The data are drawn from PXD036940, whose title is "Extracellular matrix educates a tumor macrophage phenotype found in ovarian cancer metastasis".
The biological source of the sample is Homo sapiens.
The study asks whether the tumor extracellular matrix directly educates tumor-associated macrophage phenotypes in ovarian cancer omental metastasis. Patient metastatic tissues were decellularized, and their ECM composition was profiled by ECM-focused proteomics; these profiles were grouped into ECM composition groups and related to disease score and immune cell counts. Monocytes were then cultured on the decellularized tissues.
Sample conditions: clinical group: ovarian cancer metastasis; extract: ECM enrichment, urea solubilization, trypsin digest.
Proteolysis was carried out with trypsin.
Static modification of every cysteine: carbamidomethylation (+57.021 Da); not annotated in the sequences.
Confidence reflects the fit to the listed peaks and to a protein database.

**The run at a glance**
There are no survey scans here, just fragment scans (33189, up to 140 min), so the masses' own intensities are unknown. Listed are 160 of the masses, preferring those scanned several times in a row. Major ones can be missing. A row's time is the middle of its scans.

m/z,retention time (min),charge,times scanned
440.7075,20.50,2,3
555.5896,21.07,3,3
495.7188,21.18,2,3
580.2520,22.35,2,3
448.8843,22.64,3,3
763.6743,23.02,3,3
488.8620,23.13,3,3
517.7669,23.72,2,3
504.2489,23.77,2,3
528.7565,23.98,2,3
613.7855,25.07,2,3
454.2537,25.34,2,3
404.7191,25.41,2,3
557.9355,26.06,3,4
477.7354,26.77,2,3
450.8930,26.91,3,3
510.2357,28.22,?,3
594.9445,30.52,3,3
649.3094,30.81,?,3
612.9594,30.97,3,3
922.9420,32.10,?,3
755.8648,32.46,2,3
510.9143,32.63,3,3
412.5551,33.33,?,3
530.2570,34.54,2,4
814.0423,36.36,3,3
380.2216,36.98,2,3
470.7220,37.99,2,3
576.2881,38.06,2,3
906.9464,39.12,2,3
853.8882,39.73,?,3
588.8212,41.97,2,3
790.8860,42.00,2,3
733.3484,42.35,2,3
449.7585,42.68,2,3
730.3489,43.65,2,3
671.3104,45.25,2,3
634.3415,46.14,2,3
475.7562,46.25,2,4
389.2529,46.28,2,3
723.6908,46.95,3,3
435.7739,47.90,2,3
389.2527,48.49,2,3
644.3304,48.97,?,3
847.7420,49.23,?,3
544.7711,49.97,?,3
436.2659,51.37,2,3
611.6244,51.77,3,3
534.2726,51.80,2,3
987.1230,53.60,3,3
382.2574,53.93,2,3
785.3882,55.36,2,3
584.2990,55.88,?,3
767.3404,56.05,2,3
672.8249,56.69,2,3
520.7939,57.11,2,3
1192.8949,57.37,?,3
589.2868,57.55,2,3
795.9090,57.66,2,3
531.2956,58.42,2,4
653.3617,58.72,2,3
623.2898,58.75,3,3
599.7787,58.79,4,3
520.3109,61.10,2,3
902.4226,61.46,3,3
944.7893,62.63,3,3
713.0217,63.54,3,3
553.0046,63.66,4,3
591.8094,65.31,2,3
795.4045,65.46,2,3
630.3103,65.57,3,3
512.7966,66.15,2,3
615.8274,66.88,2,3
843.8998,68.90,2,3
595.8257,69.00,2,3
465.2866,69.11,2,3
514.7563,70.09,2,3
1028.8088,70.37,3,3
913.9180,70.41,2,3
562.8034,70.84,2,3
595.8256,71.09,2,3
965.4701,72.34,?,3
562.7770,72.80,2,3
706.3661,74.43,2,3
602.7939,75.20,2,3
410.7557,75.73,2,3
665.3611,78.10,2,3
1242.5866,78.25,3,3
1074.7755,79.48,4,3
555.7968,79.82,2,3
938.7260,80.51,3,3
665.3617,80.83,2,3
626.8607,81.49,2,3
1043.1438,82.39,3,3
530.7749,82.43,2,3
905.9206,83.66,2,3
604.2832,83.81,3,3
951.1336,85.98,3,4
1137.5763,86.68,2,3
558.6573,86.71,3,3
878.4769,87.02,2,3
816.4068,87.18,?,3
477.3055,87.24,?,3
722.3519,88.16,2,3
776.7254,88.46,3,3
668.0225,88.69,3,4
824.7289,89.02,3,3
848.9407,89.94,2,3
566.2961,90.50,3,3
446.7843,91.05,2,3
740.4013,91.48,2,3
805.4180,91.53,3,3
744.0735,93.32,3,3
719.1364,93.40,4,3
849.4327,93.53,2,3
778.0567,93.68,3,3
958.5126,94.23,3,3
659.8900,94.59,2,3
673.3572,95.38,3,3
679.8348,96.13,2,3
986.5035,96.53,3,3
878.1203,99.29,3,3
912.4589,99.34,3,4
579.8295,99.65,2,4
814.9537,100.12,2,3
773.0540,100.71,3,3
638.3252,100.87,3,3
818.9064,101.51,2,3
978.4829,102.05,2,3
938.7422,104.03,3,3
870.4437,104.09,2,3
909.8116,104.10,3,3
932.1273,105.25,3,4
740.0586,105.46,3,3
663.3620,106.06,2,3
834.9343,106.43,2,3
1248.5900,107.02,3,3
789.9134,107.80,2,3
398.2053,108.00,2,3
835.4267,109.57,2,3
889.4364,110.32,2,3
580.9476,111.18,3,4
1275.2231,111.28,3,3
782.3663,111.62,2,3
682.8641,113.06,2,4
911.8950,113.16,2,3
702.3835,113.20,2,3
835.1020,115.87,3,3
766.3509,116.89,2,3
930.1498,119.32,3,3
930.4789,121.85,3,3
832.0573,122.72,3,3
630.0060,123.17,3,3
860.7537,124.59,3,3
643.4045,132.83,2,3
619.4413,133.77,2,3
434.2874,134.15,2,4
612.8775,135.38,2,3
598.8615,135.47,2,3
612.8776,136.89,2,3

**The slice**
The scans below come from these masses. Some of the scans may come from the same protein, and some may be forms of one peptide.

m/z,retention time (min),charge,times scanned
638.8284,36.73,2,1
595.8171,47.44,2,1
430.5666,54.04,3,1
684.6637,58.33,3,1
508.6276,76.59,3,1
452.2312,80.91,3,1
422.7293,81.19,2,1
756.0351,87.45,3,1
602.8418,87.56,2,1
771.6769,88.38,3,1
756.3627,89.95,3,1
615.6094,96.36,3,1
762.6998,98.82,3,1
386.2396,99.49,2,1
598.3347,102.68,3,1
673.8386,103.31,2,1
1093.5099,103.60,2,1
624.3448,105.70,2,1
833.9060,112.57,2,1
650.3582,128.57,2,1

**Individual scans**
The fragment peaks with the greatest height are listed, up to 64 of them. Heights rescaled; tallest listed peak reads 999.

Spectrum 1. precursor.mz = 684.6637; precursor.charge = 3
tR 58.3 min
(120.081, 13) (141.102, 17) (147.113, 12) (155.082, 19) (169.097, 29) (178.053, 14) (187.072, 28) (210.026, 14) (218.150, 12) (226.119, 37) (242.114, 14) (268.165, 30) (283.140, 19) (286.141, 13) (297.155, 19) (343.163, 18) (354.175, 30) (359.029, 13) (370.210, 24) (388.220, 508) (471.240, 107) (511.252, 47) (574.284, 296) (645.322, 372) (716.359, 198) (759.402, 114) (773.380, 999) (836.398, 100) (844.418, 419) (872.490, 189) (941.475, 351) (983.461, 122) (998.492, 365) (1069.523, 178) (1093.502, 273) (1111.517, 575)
Candidate sequences: unknown

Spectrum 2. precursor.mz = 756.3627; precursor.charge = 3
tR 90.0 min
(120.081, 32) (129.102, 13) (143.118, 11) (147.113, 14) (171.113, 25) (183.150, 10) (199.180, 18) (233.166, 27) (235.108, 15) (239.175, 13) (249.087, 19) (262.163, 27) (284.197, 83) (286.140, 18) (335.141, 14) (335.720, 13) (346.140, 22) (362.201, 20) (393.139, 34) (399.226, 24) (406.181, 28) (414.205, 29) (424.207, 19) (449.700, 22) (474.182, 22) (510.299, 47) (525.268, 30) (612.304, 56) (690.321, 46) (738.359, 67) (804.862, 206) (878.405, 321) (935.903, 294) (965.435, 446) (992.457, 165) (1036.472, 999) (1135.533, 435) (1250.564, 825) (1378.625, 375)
Candidate sequences:
- LGILDFTEQDVASHQ[+0.9840]SYSQK [good, 95%]
Protein: Hematopoietic progenitor cell antigen CD34 (CD34, P28906)
Fragment assignments: 120.081 F immonium | 129.102 y1-H2O | 143.118 a2 | 147.113 y1 | 171.113 b2 | 284.197 b3 | 286.140 int(DVA) | 362.201 y3 | 399.226 int(GILD) | 474.182 int(TEQD) | 525.268 y4 | 612.304 y5 | 804.862 y14++ | 878.405 y7 | 935.903 y16++ | 965.435 y8 | 992.457 y17++ | 1036.472 y9 | 1135.533 y10 | 1250.564 y11 | 1378.625 y12

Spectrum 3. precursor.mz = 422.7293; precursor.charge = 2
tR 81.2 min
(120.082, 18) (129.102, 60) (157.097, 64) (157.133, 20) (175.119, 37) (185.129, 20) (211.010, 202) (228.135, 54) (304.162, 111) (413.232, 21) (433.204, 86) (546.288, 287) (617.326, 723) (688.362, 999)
Candidate sequences:
- [+43.0058]-LAALEER [good, 85%]
Protein: Olfactomedin-like protein 3 (OLFML3, Q9NRN5)
Fragment assignments: 129.102 a1 | 157.097 b1 | 157.133 int(AL-CO) | 175.119 y1 | 185.129 int(AL) | 228.135 b2 | 304.162 y2 | 433.204 y3 | 546.288 y4 | 617.326 y5 | 688.362 y6

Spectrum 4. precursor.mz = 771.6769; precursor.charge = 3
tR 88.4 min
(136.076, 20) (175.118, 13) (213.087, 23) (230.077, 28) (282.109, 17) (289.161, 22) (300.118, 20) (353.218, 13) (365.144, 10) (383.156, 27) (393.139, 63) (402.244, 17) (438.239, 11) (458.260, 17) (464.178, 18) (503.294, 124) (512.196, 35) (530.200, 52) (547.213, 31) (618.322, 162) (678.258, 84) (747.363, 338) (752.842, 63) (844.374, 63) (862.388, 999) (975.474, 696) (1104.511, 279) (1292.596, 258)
Candidate sequences:
- NDYATMLPDSTEIDQ[+0.9840]DTINR [firm, 99%]
Protein: Collagen alpha-2(VI) chain (COL6A2, P12110)
Fragment assignments: 136.076 Y immonium | 175.118 y1 | 213.087 int(PD) | 230.077 b2 | 282.109 int(PDS-H2O) | 289.161 y2 | 300.118 int(PDS) | 365.144 a3 | 393.139 b3 | 402.244 y3 | 464.178 b4 | 503.294 y4 | 547.213 b5-H2O | 618.322 y5 | 678.258 b6-H2O | 747.363 y6 | 752.842 y13++ | 844.374 y7-H2O | 862.388 y7 | 975.474 y8 | 1104.511 y9 | 1292.596 y11

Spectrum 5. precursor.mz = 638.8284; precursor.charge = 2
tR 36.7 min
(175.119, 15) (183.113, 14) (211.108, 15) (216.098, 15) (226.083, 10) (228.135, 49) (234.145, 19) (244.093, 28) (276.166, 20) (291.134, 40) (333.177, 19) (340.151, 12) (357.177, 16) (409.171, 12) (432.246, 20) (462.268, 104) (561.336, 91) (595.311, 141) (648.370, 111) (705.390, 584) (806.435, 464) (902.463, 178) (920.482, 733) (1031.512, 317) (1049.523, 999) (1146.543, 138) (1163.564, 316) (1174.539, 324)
Candidate sequences:
- INENTGSVSVTR [firm, 99%]
Protein: Cadherin-13 (CDH13, P55290)
Fragment assignments: 175.119 y1 | 211.108 b2-NH3 | 216.098 int(NT) | 226.083 int(NE-H2O) | 228.135 b2 | 244.093 int(NE) | 276.166 y2 | 340.151 b3-NH3 | 357.177 b3 | 462.268 y4 | 561.336 y5 | 648.370 y6 | 705.390 y7 | 806.435 y8 | 902.463 y9-H2O | 920.482 y9 | 1031.512 y10-H2O | 1049.523 y10 | 1146.543 y11-NH3 | 1163.564 y11

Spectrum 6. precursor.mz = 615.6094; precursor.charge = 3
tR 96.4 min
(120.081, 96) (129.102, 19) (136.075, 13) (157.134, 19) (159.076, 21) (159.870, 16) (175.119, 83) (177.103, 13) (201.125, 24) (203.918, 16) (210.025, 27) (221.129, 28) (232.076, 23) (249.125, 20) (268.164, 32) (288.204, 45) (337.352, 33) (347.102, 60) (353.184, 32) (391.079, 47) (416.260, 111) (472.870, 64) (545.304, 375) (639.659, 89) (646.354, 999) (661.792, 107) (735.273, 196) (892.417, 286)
Candidate sequences:
- GTFTDCALAN[+0.9840]M[+15.9949]TEQIR [fair, 75%]
Protein: Collagen alpha-2(VI) chain (COL6A2, P12110), if the peptide is right
Fragment assignments: 120.081 F immonium | 159.076 b2 | 175.119 y1 | 221.129 int(TF-CO) | 232.076 int(CA) | 249.125 int(TF) | 288.204 y2 | 347.102 int(DCA) | 416.260 y3 | 545.304 y4 | 646.354 y5 | 735.273 b7-H2O

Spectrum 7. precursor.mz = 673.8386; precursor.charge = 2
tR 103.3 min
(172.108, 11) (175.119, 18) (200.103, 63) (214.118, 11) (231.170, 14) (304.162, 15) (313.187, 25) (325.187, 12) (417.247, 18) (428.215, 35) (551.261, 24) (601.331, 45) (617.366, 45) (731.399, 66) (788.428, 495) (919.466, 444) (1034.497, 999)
Candidate sequences:
- [+43.0058]-GVIDMGNSLIER [good, 85%]
Protein: Spectrin alpha chain, non-erythrocytic 1 (SPTAN1, Q13813)
Fragment assignments: 172.108 a2 | 175.119 y1 | 200.103 b2 | 304.162 y2 | 313.187 b3 | 417.247 y3 | 428.215 b4 | 617.366 y5 | 731.399 y6 | 788.428 y7 | 919.466 y8 | 1034.497 y9

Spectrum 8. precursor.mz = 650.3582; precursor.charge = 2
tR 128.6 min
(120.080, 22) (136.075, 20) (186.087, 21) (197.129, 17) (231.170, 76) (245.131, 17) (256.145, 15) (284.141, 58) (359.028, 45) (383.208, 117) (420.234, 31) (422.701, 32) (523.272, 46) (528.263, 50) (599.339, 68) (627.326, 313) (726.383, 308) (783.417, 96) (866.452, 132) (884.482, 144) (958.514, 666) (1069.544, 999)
Candidate sequences:
- VPFPWVGTGQLV [firm, 99%]
Protein: Olfactomedin-like protein 3 (OLFML3, Q9NRN5)
Fragment assignments: 120.080 F immonium | 186.087 int(GQ) | 197.129 b2 | 231.170 y2 | 256.145 int(PW-CO) | 284.141 int(PW) | 383.208 int(PWV) | 528.263 int(PFPW) | 627.326 b5 | 783.417 b7 | 866.452 b8-H2O | 1069.544 b10

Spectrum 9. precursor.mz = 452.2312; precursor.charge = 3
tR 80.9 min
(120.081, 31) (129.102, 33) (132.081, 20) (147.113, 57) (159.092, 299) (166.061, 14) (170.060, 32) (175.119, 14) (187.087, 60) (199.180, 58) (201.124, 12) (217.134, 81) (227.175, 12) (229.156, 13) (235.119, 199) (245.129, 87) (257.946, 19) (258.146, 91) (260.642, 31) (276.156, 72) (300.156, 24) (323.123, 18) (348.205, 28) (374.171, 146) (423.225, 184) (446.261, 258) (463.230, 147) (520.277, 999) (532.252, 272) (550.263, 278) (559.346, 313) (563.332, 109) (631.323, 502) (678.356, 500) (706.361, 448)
Candidate sequences:
- PHIDSVWPFEK [firm, 99%]
Protein: Synaptic vesicle membrane protein VAT-1 homolog (VAT1, Q99536)
Fragment assignments: 120.081 F immonium | 129.102 y1-H2O | 147.113 y1 | 159.092 W immonium | 217.134 int(PF-CO) | 235.119 b2 | 245.129 int(PF) | 258.146 y2-H2O | 260.642 y4++ | 276.156 y2 | 348.205 b3 | 374.171 int(PFE) | 423.225 y3 | 463.230 b4 | 520.277 y4 | 532.252 b5-H2O | 550.263 b5 | 631.323 b6-H2O | 706.361 y5

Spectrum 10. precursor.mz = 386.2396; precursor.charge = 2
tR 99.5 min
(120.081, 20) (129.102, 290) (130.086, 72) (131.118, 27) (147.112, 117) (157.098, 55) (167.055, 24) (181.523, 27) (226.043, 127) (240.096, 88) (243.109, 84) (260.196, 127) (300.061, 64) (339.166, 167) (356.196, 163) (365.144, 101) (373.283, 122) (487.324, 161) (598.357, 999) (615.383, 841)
Candidate sequences:
- GVQNLLK [firm, 99%]
Protein: Spectrin alpha chain, non-erythrocytic 1 (SPTAN1, Q13813) (or a close relative)
Fragment assignments: 129.102 a2 | 130.086 y1-NH3 | 147.112 y1 | 157.098 b2 | 243.109 int(QN) | 260.196 y2 | 356.196 int(QNL) | 373.283 y3 | 487.324 y4 | 598.357 y5-NH3 | 615.383 y5

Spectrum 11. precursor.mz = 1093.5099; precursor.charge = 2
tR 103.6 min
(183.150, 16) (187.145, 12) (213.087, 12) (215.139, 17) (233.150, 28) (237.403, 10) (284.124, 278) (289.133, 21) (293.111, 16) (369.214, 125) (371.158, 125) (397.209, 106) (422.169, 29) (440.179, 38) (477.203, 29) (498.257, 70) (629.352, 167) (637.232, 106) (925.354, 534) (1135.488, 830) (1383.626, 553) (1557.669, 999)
Candidate sequences:
- KCPDYTCPITFSSPADITI [good, 90%]
Protein: Collagen alpha-1(VI) chain (COL6A1, P12109)
Fragment assignments: 213.087 int(PD) | 215.139 y2-H2O | 233.150 y2 | 284.124 int(PAD) | 289.133 b2 | 371.158 int(SPAD) | 397.209 int(PADI) | 498.257 int(PADIT) | 629.352 y6 | 637.232 int(PDYTC) | 925.354 b7 | 1135.488 b9 | 1557.669 b13

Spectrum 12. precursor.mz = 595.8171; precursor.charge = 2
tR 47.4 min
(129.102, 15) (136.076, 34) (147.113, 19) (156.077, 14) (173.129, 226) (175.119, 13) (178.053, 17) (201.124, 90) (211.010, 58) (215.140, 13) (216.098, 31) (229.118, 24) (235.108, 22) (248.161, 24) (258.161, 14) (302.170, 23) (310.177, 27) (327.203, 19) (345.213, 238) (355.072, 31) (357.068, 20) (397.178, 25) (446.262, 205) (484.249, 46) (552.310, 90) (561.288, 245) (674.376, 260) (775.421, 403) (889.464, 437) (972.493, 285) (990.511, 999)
Candidate sequences:
- SLTNTLDTPTK [firm, 99%]
Protein: Hydroxysteroid dehydrogenase-like protein 2 (HSDL2, Q6YN16)
Fragment assignments: 129.102 y1-H2O | 147.113 y1 | 173.129 a2 | 201.124 b2 | 215.140 int(LT) | 216.098 int(TN) | 229.118 int(LD) | 248.161 y2 | 302.170 b3 | 327.203 y3-H2O | 345.213 y3 | 446.262 y4 | 561.288 y5 | 674.376 y6 | 775.421 y7 | 889.464 y8 | 972.493 y9-H2O | 990.511 y9

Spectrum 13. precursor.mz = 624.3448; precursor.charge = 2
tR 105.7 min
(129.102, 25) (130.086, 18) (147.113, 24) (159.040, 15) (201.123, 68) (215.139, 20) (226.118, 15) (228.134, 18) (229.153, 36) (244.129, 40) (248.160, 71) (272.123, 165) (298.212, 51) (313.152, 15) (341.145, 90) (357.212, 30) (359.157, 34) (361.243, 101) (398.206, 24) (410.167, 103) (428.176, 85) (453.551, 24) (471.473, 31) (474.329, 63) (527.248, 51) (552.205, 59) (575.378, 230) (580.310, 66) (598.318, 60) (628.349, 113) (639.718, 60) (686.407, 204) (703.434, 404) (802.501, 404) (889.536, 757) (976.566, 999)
Candidate sequences:
- [+43.0058]-DLSSVQTLLTK [good, 85%]
Protein: Spectrin alpha chain, non-erythrocytic 1 (SPTAN1, Q13813)
Fragment assignments: 129.102 y1-H2O | 130.086 y1-NH3 | 147.113 y1 | 159.040 b1 | 201.123 int(LS) | 215.139 int(TL) | 228.134 int(VQ) | 244.129 a2 | 248.160 y2 | 272.123 b2 | 341.145 b3-H2O | 359.157 b3 | 361.243 y3 | 428.176 b4-H2O | 474.329 y4 | 527.248 b5-H2O | 575.378 y5 | 686.407 y6-NH3 | 703.434 y6 | 802.501 y7 | 889.536 y8 | 976.566 y9

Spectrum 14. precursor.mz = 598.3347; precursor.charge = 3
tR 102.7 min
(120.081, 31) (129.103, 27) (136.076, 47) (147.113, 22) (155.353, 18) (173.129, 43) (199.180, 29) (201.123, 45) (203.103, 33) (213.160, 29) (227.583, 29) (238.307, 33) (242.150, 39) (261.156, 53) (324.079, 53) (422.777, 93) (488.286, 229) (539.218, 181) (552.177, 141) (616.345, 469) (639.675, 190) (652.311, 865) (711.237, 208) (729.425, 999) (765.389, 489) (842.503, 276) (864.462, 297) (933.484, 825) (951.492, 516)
Candidate sequences:
- IN[+0.9840]NTHALVSLLQNLNK [tentative, 60%]
- INN[+0.9840]THALVSLLQNLNK [speculative, 35%]
Protein: Cadherin-13 (CDH13, P55290)
Fragment assignments under the best match: 129.103 y1-H2O | 147.113 y1 | 201.123 a2 | 213.160 int(LV) | 242.150 int(LQ) | 261.156 y2 | 488.286 y4 | 616.345 y5 | 652.311 b6 | 729.425 y6 | 765.389 b7 | 842.503 y7 | 864.462 b8 | 933.484 b9-H2O | 951.492 b9

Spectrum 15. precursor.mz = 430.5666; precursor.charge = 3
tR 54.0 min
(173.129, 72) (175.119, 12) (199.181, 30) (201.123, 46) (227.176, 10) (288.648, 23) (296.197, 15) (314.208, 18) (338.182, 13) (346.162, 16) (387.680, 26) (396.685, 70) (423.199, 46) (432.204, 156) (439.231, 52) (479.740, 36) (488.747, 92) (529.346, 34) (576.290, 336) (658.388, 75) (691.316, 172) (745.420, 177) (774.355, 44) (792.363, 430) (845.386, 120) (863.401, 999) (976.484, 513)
Candidate sequences:
- LSIIATDHTYR [firm, 99%]
Protein: Collagen alpha-1(VI) chain (COL6A1, P12109)
Fragment assignments: 173.129 a2 | 175.119 y1 | 199.181 int(II-CO) | 201.123 b2 | 227.176 int(II) | 288.648 y4++ | 296.197 b3-H2O | 314.208 b3 | 338.182 y2 | 346.162 y5++ | 387.680 y6-H2O++ | 396.685 y6++ | 423.199 y7-H2O++ | 432.204 y7++ | 439.231 y3 | 479.740 y8-H2O++ | 488.747 y8++ | 576.290 y4 | 691.316 y5 | 774.355 y6-H2O | 792.363 y6 | 845.386 y7-H2O | 863.401 y7 | 976.484 y8

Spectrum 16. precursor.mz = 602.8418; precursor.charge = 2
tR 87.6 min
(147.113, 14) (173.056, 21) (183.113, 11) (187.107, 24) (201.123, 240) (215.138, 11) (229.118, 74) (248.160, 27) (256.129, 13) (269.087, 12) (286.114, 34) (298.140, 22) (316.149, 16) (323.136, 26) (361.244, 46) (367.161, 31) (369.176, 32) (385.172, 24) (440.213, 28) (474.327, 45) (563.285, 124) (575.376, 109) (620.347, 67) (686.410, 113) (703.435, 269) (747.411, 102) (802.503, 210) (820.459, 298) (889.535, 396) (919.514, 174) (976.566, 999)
Compared with scan 13, the neutral mass is about 43.01 Da lighter. The peaks in common include scan 13's y2, y3, y4, y5, y6, y7, y8 and y9. Shifted by that mass: scan 13's b2 to 229.118, b3 to 316.149.
Candidate sequences:
- DLSSVQTLLTK [firm, 99%]
Protein: Spectrin alpha chain, non-erythrocytic 1 (SPTAN1, Q13813)
Fragment assignments: 147.113 y1 | 187.107 int(SV) | 201.123 a2 | 215.138 int(TL) | 229.118 b2 | 248.160 y2 | 298.140 b3-H2O | 316.149 b3 | 361.244 y3 | 385.172 b4-H2O | 474.327 y4 | 575.376 y5 | 686.410 y6-NH3 | 703.435 y6 | 802.503 y7 | 889.535 y8 | 976.566 y9

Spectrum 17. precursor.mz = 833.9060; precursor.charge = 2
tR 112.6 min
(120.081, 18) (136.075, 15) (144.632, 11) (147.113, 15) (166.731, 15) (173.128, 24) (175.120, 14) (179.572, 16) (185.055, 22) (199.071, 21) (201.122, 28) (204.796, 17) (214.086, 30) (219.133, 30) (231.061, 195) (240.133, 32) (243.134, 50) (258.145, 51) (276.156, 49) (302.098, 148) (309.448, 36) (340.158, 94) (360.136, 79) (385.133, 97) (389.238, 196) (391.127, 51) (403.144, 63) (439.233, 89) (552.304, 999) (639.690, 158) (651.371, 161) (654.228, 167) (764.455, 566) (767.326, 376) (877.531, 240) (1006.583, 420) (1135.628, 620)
Candidate sequences:
- DN[+0.9840]ATEEEILVYLEK [firm, 98%]
Protein: Prosaposin (PSAP, P07602)
Fragment assignments: 136.075 Y immonium | 147.113 y1 | 231.061 b2 | 243.134 int(EI) | 258.145 y2-H2O | 276.156 y2 | 302.098 b3 | 385.133 b4-H2O | 389.238 y3 | 403.144 b4 | 552.304 y4 | 651.371 y5 | 764.455 y6 | 877.531 y7 | 1006.583 y8 | 1135.628 y9

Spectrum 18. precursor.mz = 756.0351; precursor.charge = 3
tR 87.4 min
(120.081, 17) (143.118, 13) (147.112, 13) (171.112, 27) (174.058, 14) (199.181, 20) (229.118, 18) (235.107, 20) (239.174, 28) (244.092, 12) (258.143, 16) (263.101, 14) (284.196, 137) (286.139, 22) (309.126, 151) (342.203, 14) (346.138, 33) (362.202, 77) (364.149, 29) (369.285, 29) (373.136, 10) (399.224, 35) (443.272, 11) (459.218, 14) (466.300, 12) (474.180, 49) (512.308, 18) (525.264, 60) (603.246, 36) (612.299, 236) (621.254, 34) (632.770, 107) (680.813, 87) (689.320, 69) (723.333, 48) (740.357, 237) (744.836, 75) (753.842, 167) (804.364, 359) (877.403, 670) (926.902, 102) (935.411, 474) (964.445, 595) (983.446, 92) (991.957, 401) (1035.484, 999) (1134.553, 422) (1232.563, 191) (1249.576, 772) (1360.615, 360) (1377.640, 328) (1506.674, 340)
Against scan 2, this peptide measures about 0.98 Da lighter. Shared peaks include that scan's b2, b3, y1, y3, y4 and y5. Shifted by that mass: scan 2's y7 to 877.403, y8 to 964.445, y9 to 1035.484, y10 to 1134.553, y11 to 1249.576.
Candidate sequences:
- LGILDFTEQDVASHQSYSQK [firm, 99%]
Protein: Hematopoietic progenitor cell antigen CD34 (CD34, P28906)
Fragment assignments: 120.081 F immonium | 143.118 a2 | 147.112 y1 | 171.112 b2 | 229.118 int(LD) | 235.107 int(DF-CO) | 244.092 int(QD) | 258.143 y2-NH3 | 263.101 int(DF) | 284.196 b3 | 286.139 int(DVA) | 342.203 int(ILD) | 346.138 int(DFT-H2O) | 362.202 y3 | 364.149 int(DFT) | 373.136 int(EQD) | 399.224 int(GILD) | 474.180 int(TEQD) | 512.308 b5 | 525.264 y4 | 612.299 y5 | 680.813 y12-NH3++ | 689.320 y12++ | 723.333 y6-NH3 | 740.357 y6 | 744.836 y13-H2O++ | 753.842 y13++ | 804.364 y14++ | 877.403 y7 | 926.902 y16-NH3++ | 935.411 y16++ | 964.445 y8 | 983.446 y17-NH3++ | 991.957 y17++ | 1035.484 y9 | 1134.553 y10 | 1232.563 y11-NH3 | 1249.576 y11 | 1360.615 y12-NH3 | 1377.640 y12 | 1506.674 y13

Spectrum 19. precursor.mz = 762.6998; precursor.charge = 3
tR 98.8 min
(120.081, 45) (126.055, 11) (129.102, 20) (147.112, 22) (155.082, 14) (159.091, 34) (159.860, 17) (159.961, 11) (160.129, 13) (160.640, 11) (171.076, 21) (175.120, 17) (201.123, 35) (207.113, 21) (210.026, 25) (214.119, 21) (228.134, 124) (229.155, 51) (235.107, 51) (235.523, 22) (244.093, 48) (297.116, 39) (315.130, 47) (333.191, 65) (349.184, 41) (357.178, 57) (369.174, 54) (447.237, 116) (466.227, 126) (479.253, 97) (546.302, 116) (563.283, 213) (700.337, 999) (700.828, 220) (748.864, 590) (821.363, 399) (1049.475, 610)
Candidate sequences:
- LNEASFQPPPGVN[+0.9840]ICDVNWK [good, 95%]
Protein: Synaptophysin-like protein 1 (SYPL1, Q16563)
Fragment assignments: 120.081 F immonium | 129.102 y1-H2O | 147.112 y1 | 155.082 int(PG) | 159.091 W immonium | 207.113 int(SF-CO) | 214.119 int(VN) | 228.134 b2 | 235.107 int(SF) | 244.093 int(NE) | 315.130 int(NEA) | 333.191 y2 | 349.184 int(PPPG) | 357.178 b3 | 369.174 int(PGVN[+0.9840]) | 447.237 y3 | 466.227 int(PPGVN[+0.9840]) | 546.302 y4 | 563.283 int(PPPGVN[+0.9840]) | 700.337 y12++ | 748.864 y13++ | 821.363 y6 | 1049.475 y8

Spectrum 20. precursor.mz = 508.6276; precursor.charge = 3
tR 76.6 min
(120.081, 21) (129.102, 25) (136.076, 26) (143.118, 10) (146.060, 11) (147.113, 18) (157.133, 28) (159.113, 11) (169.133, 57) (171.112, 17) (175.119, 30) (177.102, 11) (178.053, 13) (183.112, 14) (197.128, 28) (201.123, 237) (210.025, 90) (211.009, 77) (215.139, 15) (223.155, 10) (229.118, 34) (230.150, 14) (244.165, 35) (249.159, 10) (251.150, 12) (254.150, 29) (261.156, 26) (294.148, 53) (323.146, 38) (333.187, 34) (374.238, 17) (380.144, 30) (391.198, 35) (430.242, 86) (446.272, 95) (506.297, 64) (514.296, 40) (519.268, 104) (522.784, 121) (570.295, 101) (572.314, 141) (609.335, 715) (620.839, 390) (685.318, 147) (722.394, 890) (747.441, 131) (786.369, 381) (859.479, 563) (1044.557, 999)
Candidate sequences:
- LGLPVGQHIYLSAR [firm, 99%]
Protein: NADH-cytochrome b5 reductase 3 (CYB5R3, P00387)
Fragment assignments: 136.076 Y immonium | 143.118 a2 | 169.133 int(PV-CO) | 171.112 b2 | 175.119 y1 | 183.112 int(LS-H2O) | 197.128 int(PV) | 201.123 int(LS) | 223.155 int(HI-CO) | 251.150 int(HI) | 254.150 int(PVG) | 323.146 int(GQH) | 333.187 y3 | 430.242 y7++ | 446.272 y4 | 519.268 int(PVGQH) | 522.784 y9++ | 572.314 y10++ | 609.335 y5 | 620.839 y11++ | 859.479 y7 | 1044.557 y9

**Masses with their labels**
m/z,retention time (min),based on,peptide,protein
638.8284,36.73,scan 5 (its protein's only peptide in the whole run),INENTGSVSVTR,CDH13 (rests on one peptide)
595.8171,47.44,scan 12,SLTNTLDTPTK,HSDL2
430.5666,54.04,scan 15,LSIIATDHTYR,COL6A1
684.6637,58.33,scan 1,no label,-
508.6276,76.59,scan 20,LGLPVGQHIYLSAR,CYB5R3
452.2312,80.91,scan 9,PHIDSVWPFEK,VAT1
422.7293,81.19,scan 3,[+43.0058]-LAALEER,OLFML3
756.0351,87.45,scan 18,LGILDFTEQDVASHQSYSQK,CD34
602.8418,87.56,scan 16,DLSSVQTLLTK,SPTAN1
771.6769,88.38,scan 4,NDYATMLPDSTEIDQ[+0.9840]DTINR,COL6A2
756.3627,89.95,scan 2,LGILDFTEQDVASHQ[+0.9840]SYSQK,CD34
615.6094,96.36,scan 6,GTFTDCALAN[+0.9840]M[+15.9949]TEQIR (uncertain),"COL6A2, if the peptide is right"
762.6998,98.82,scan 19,LNEASFQPPPGVN[+0.9840]ICDVNWK,SYPL1
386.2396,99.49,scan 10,GVQNLLK,SPTAN1 (or a close relative)
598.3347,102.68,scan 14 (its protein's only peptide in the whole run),IN[+0.9840]NTHALVSLLQNLNK (site uncertain),CDH13 (rests on one peptide)
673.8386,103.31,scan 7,[+43.0058]-GVIDMGNSLIER,SPTAN1
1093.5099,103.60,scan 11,KCPDYTCPITFSSPADITI,COL6A1
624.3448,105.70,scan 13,[+43.0058]-DLSSVQTLLTK,SPTAN1
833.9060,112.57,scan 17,DN[+0.9840]ATEEEILVYLEK,PSAP
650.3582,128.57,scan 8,VPFPWVGTGQLV,OLFML3

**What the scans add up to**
- Scans 3 and 8: 2 peptides of Olfactomedin-like protein 3 (OLFML3, Q9NRN5). These scans cover residues 34-40 and 203-214 of its 406 residues.
- Scans 5 and 14: 2 peptides of Cadherin-13 (CDH13, P55290). These scans cover residues 190-201 and 637-652 of its 713 residues.
- Scans 7, 10, 13 and 16: 3 peptides of Spectrin alpha chain, non-erythrocytic 1 (SPTAN1, Q13813). These scans cover residues 818-824, 1608-1619 and 2007-2017 of its 2472 residues. 1 of the peptides could also come from a close relative.
- Scans 11 and 15: 2 peptides of Collagen alpha-1(VI) chain (COL6A1, P12109). These scans cover residues 200-210 and 814-832 of its 1028 residues.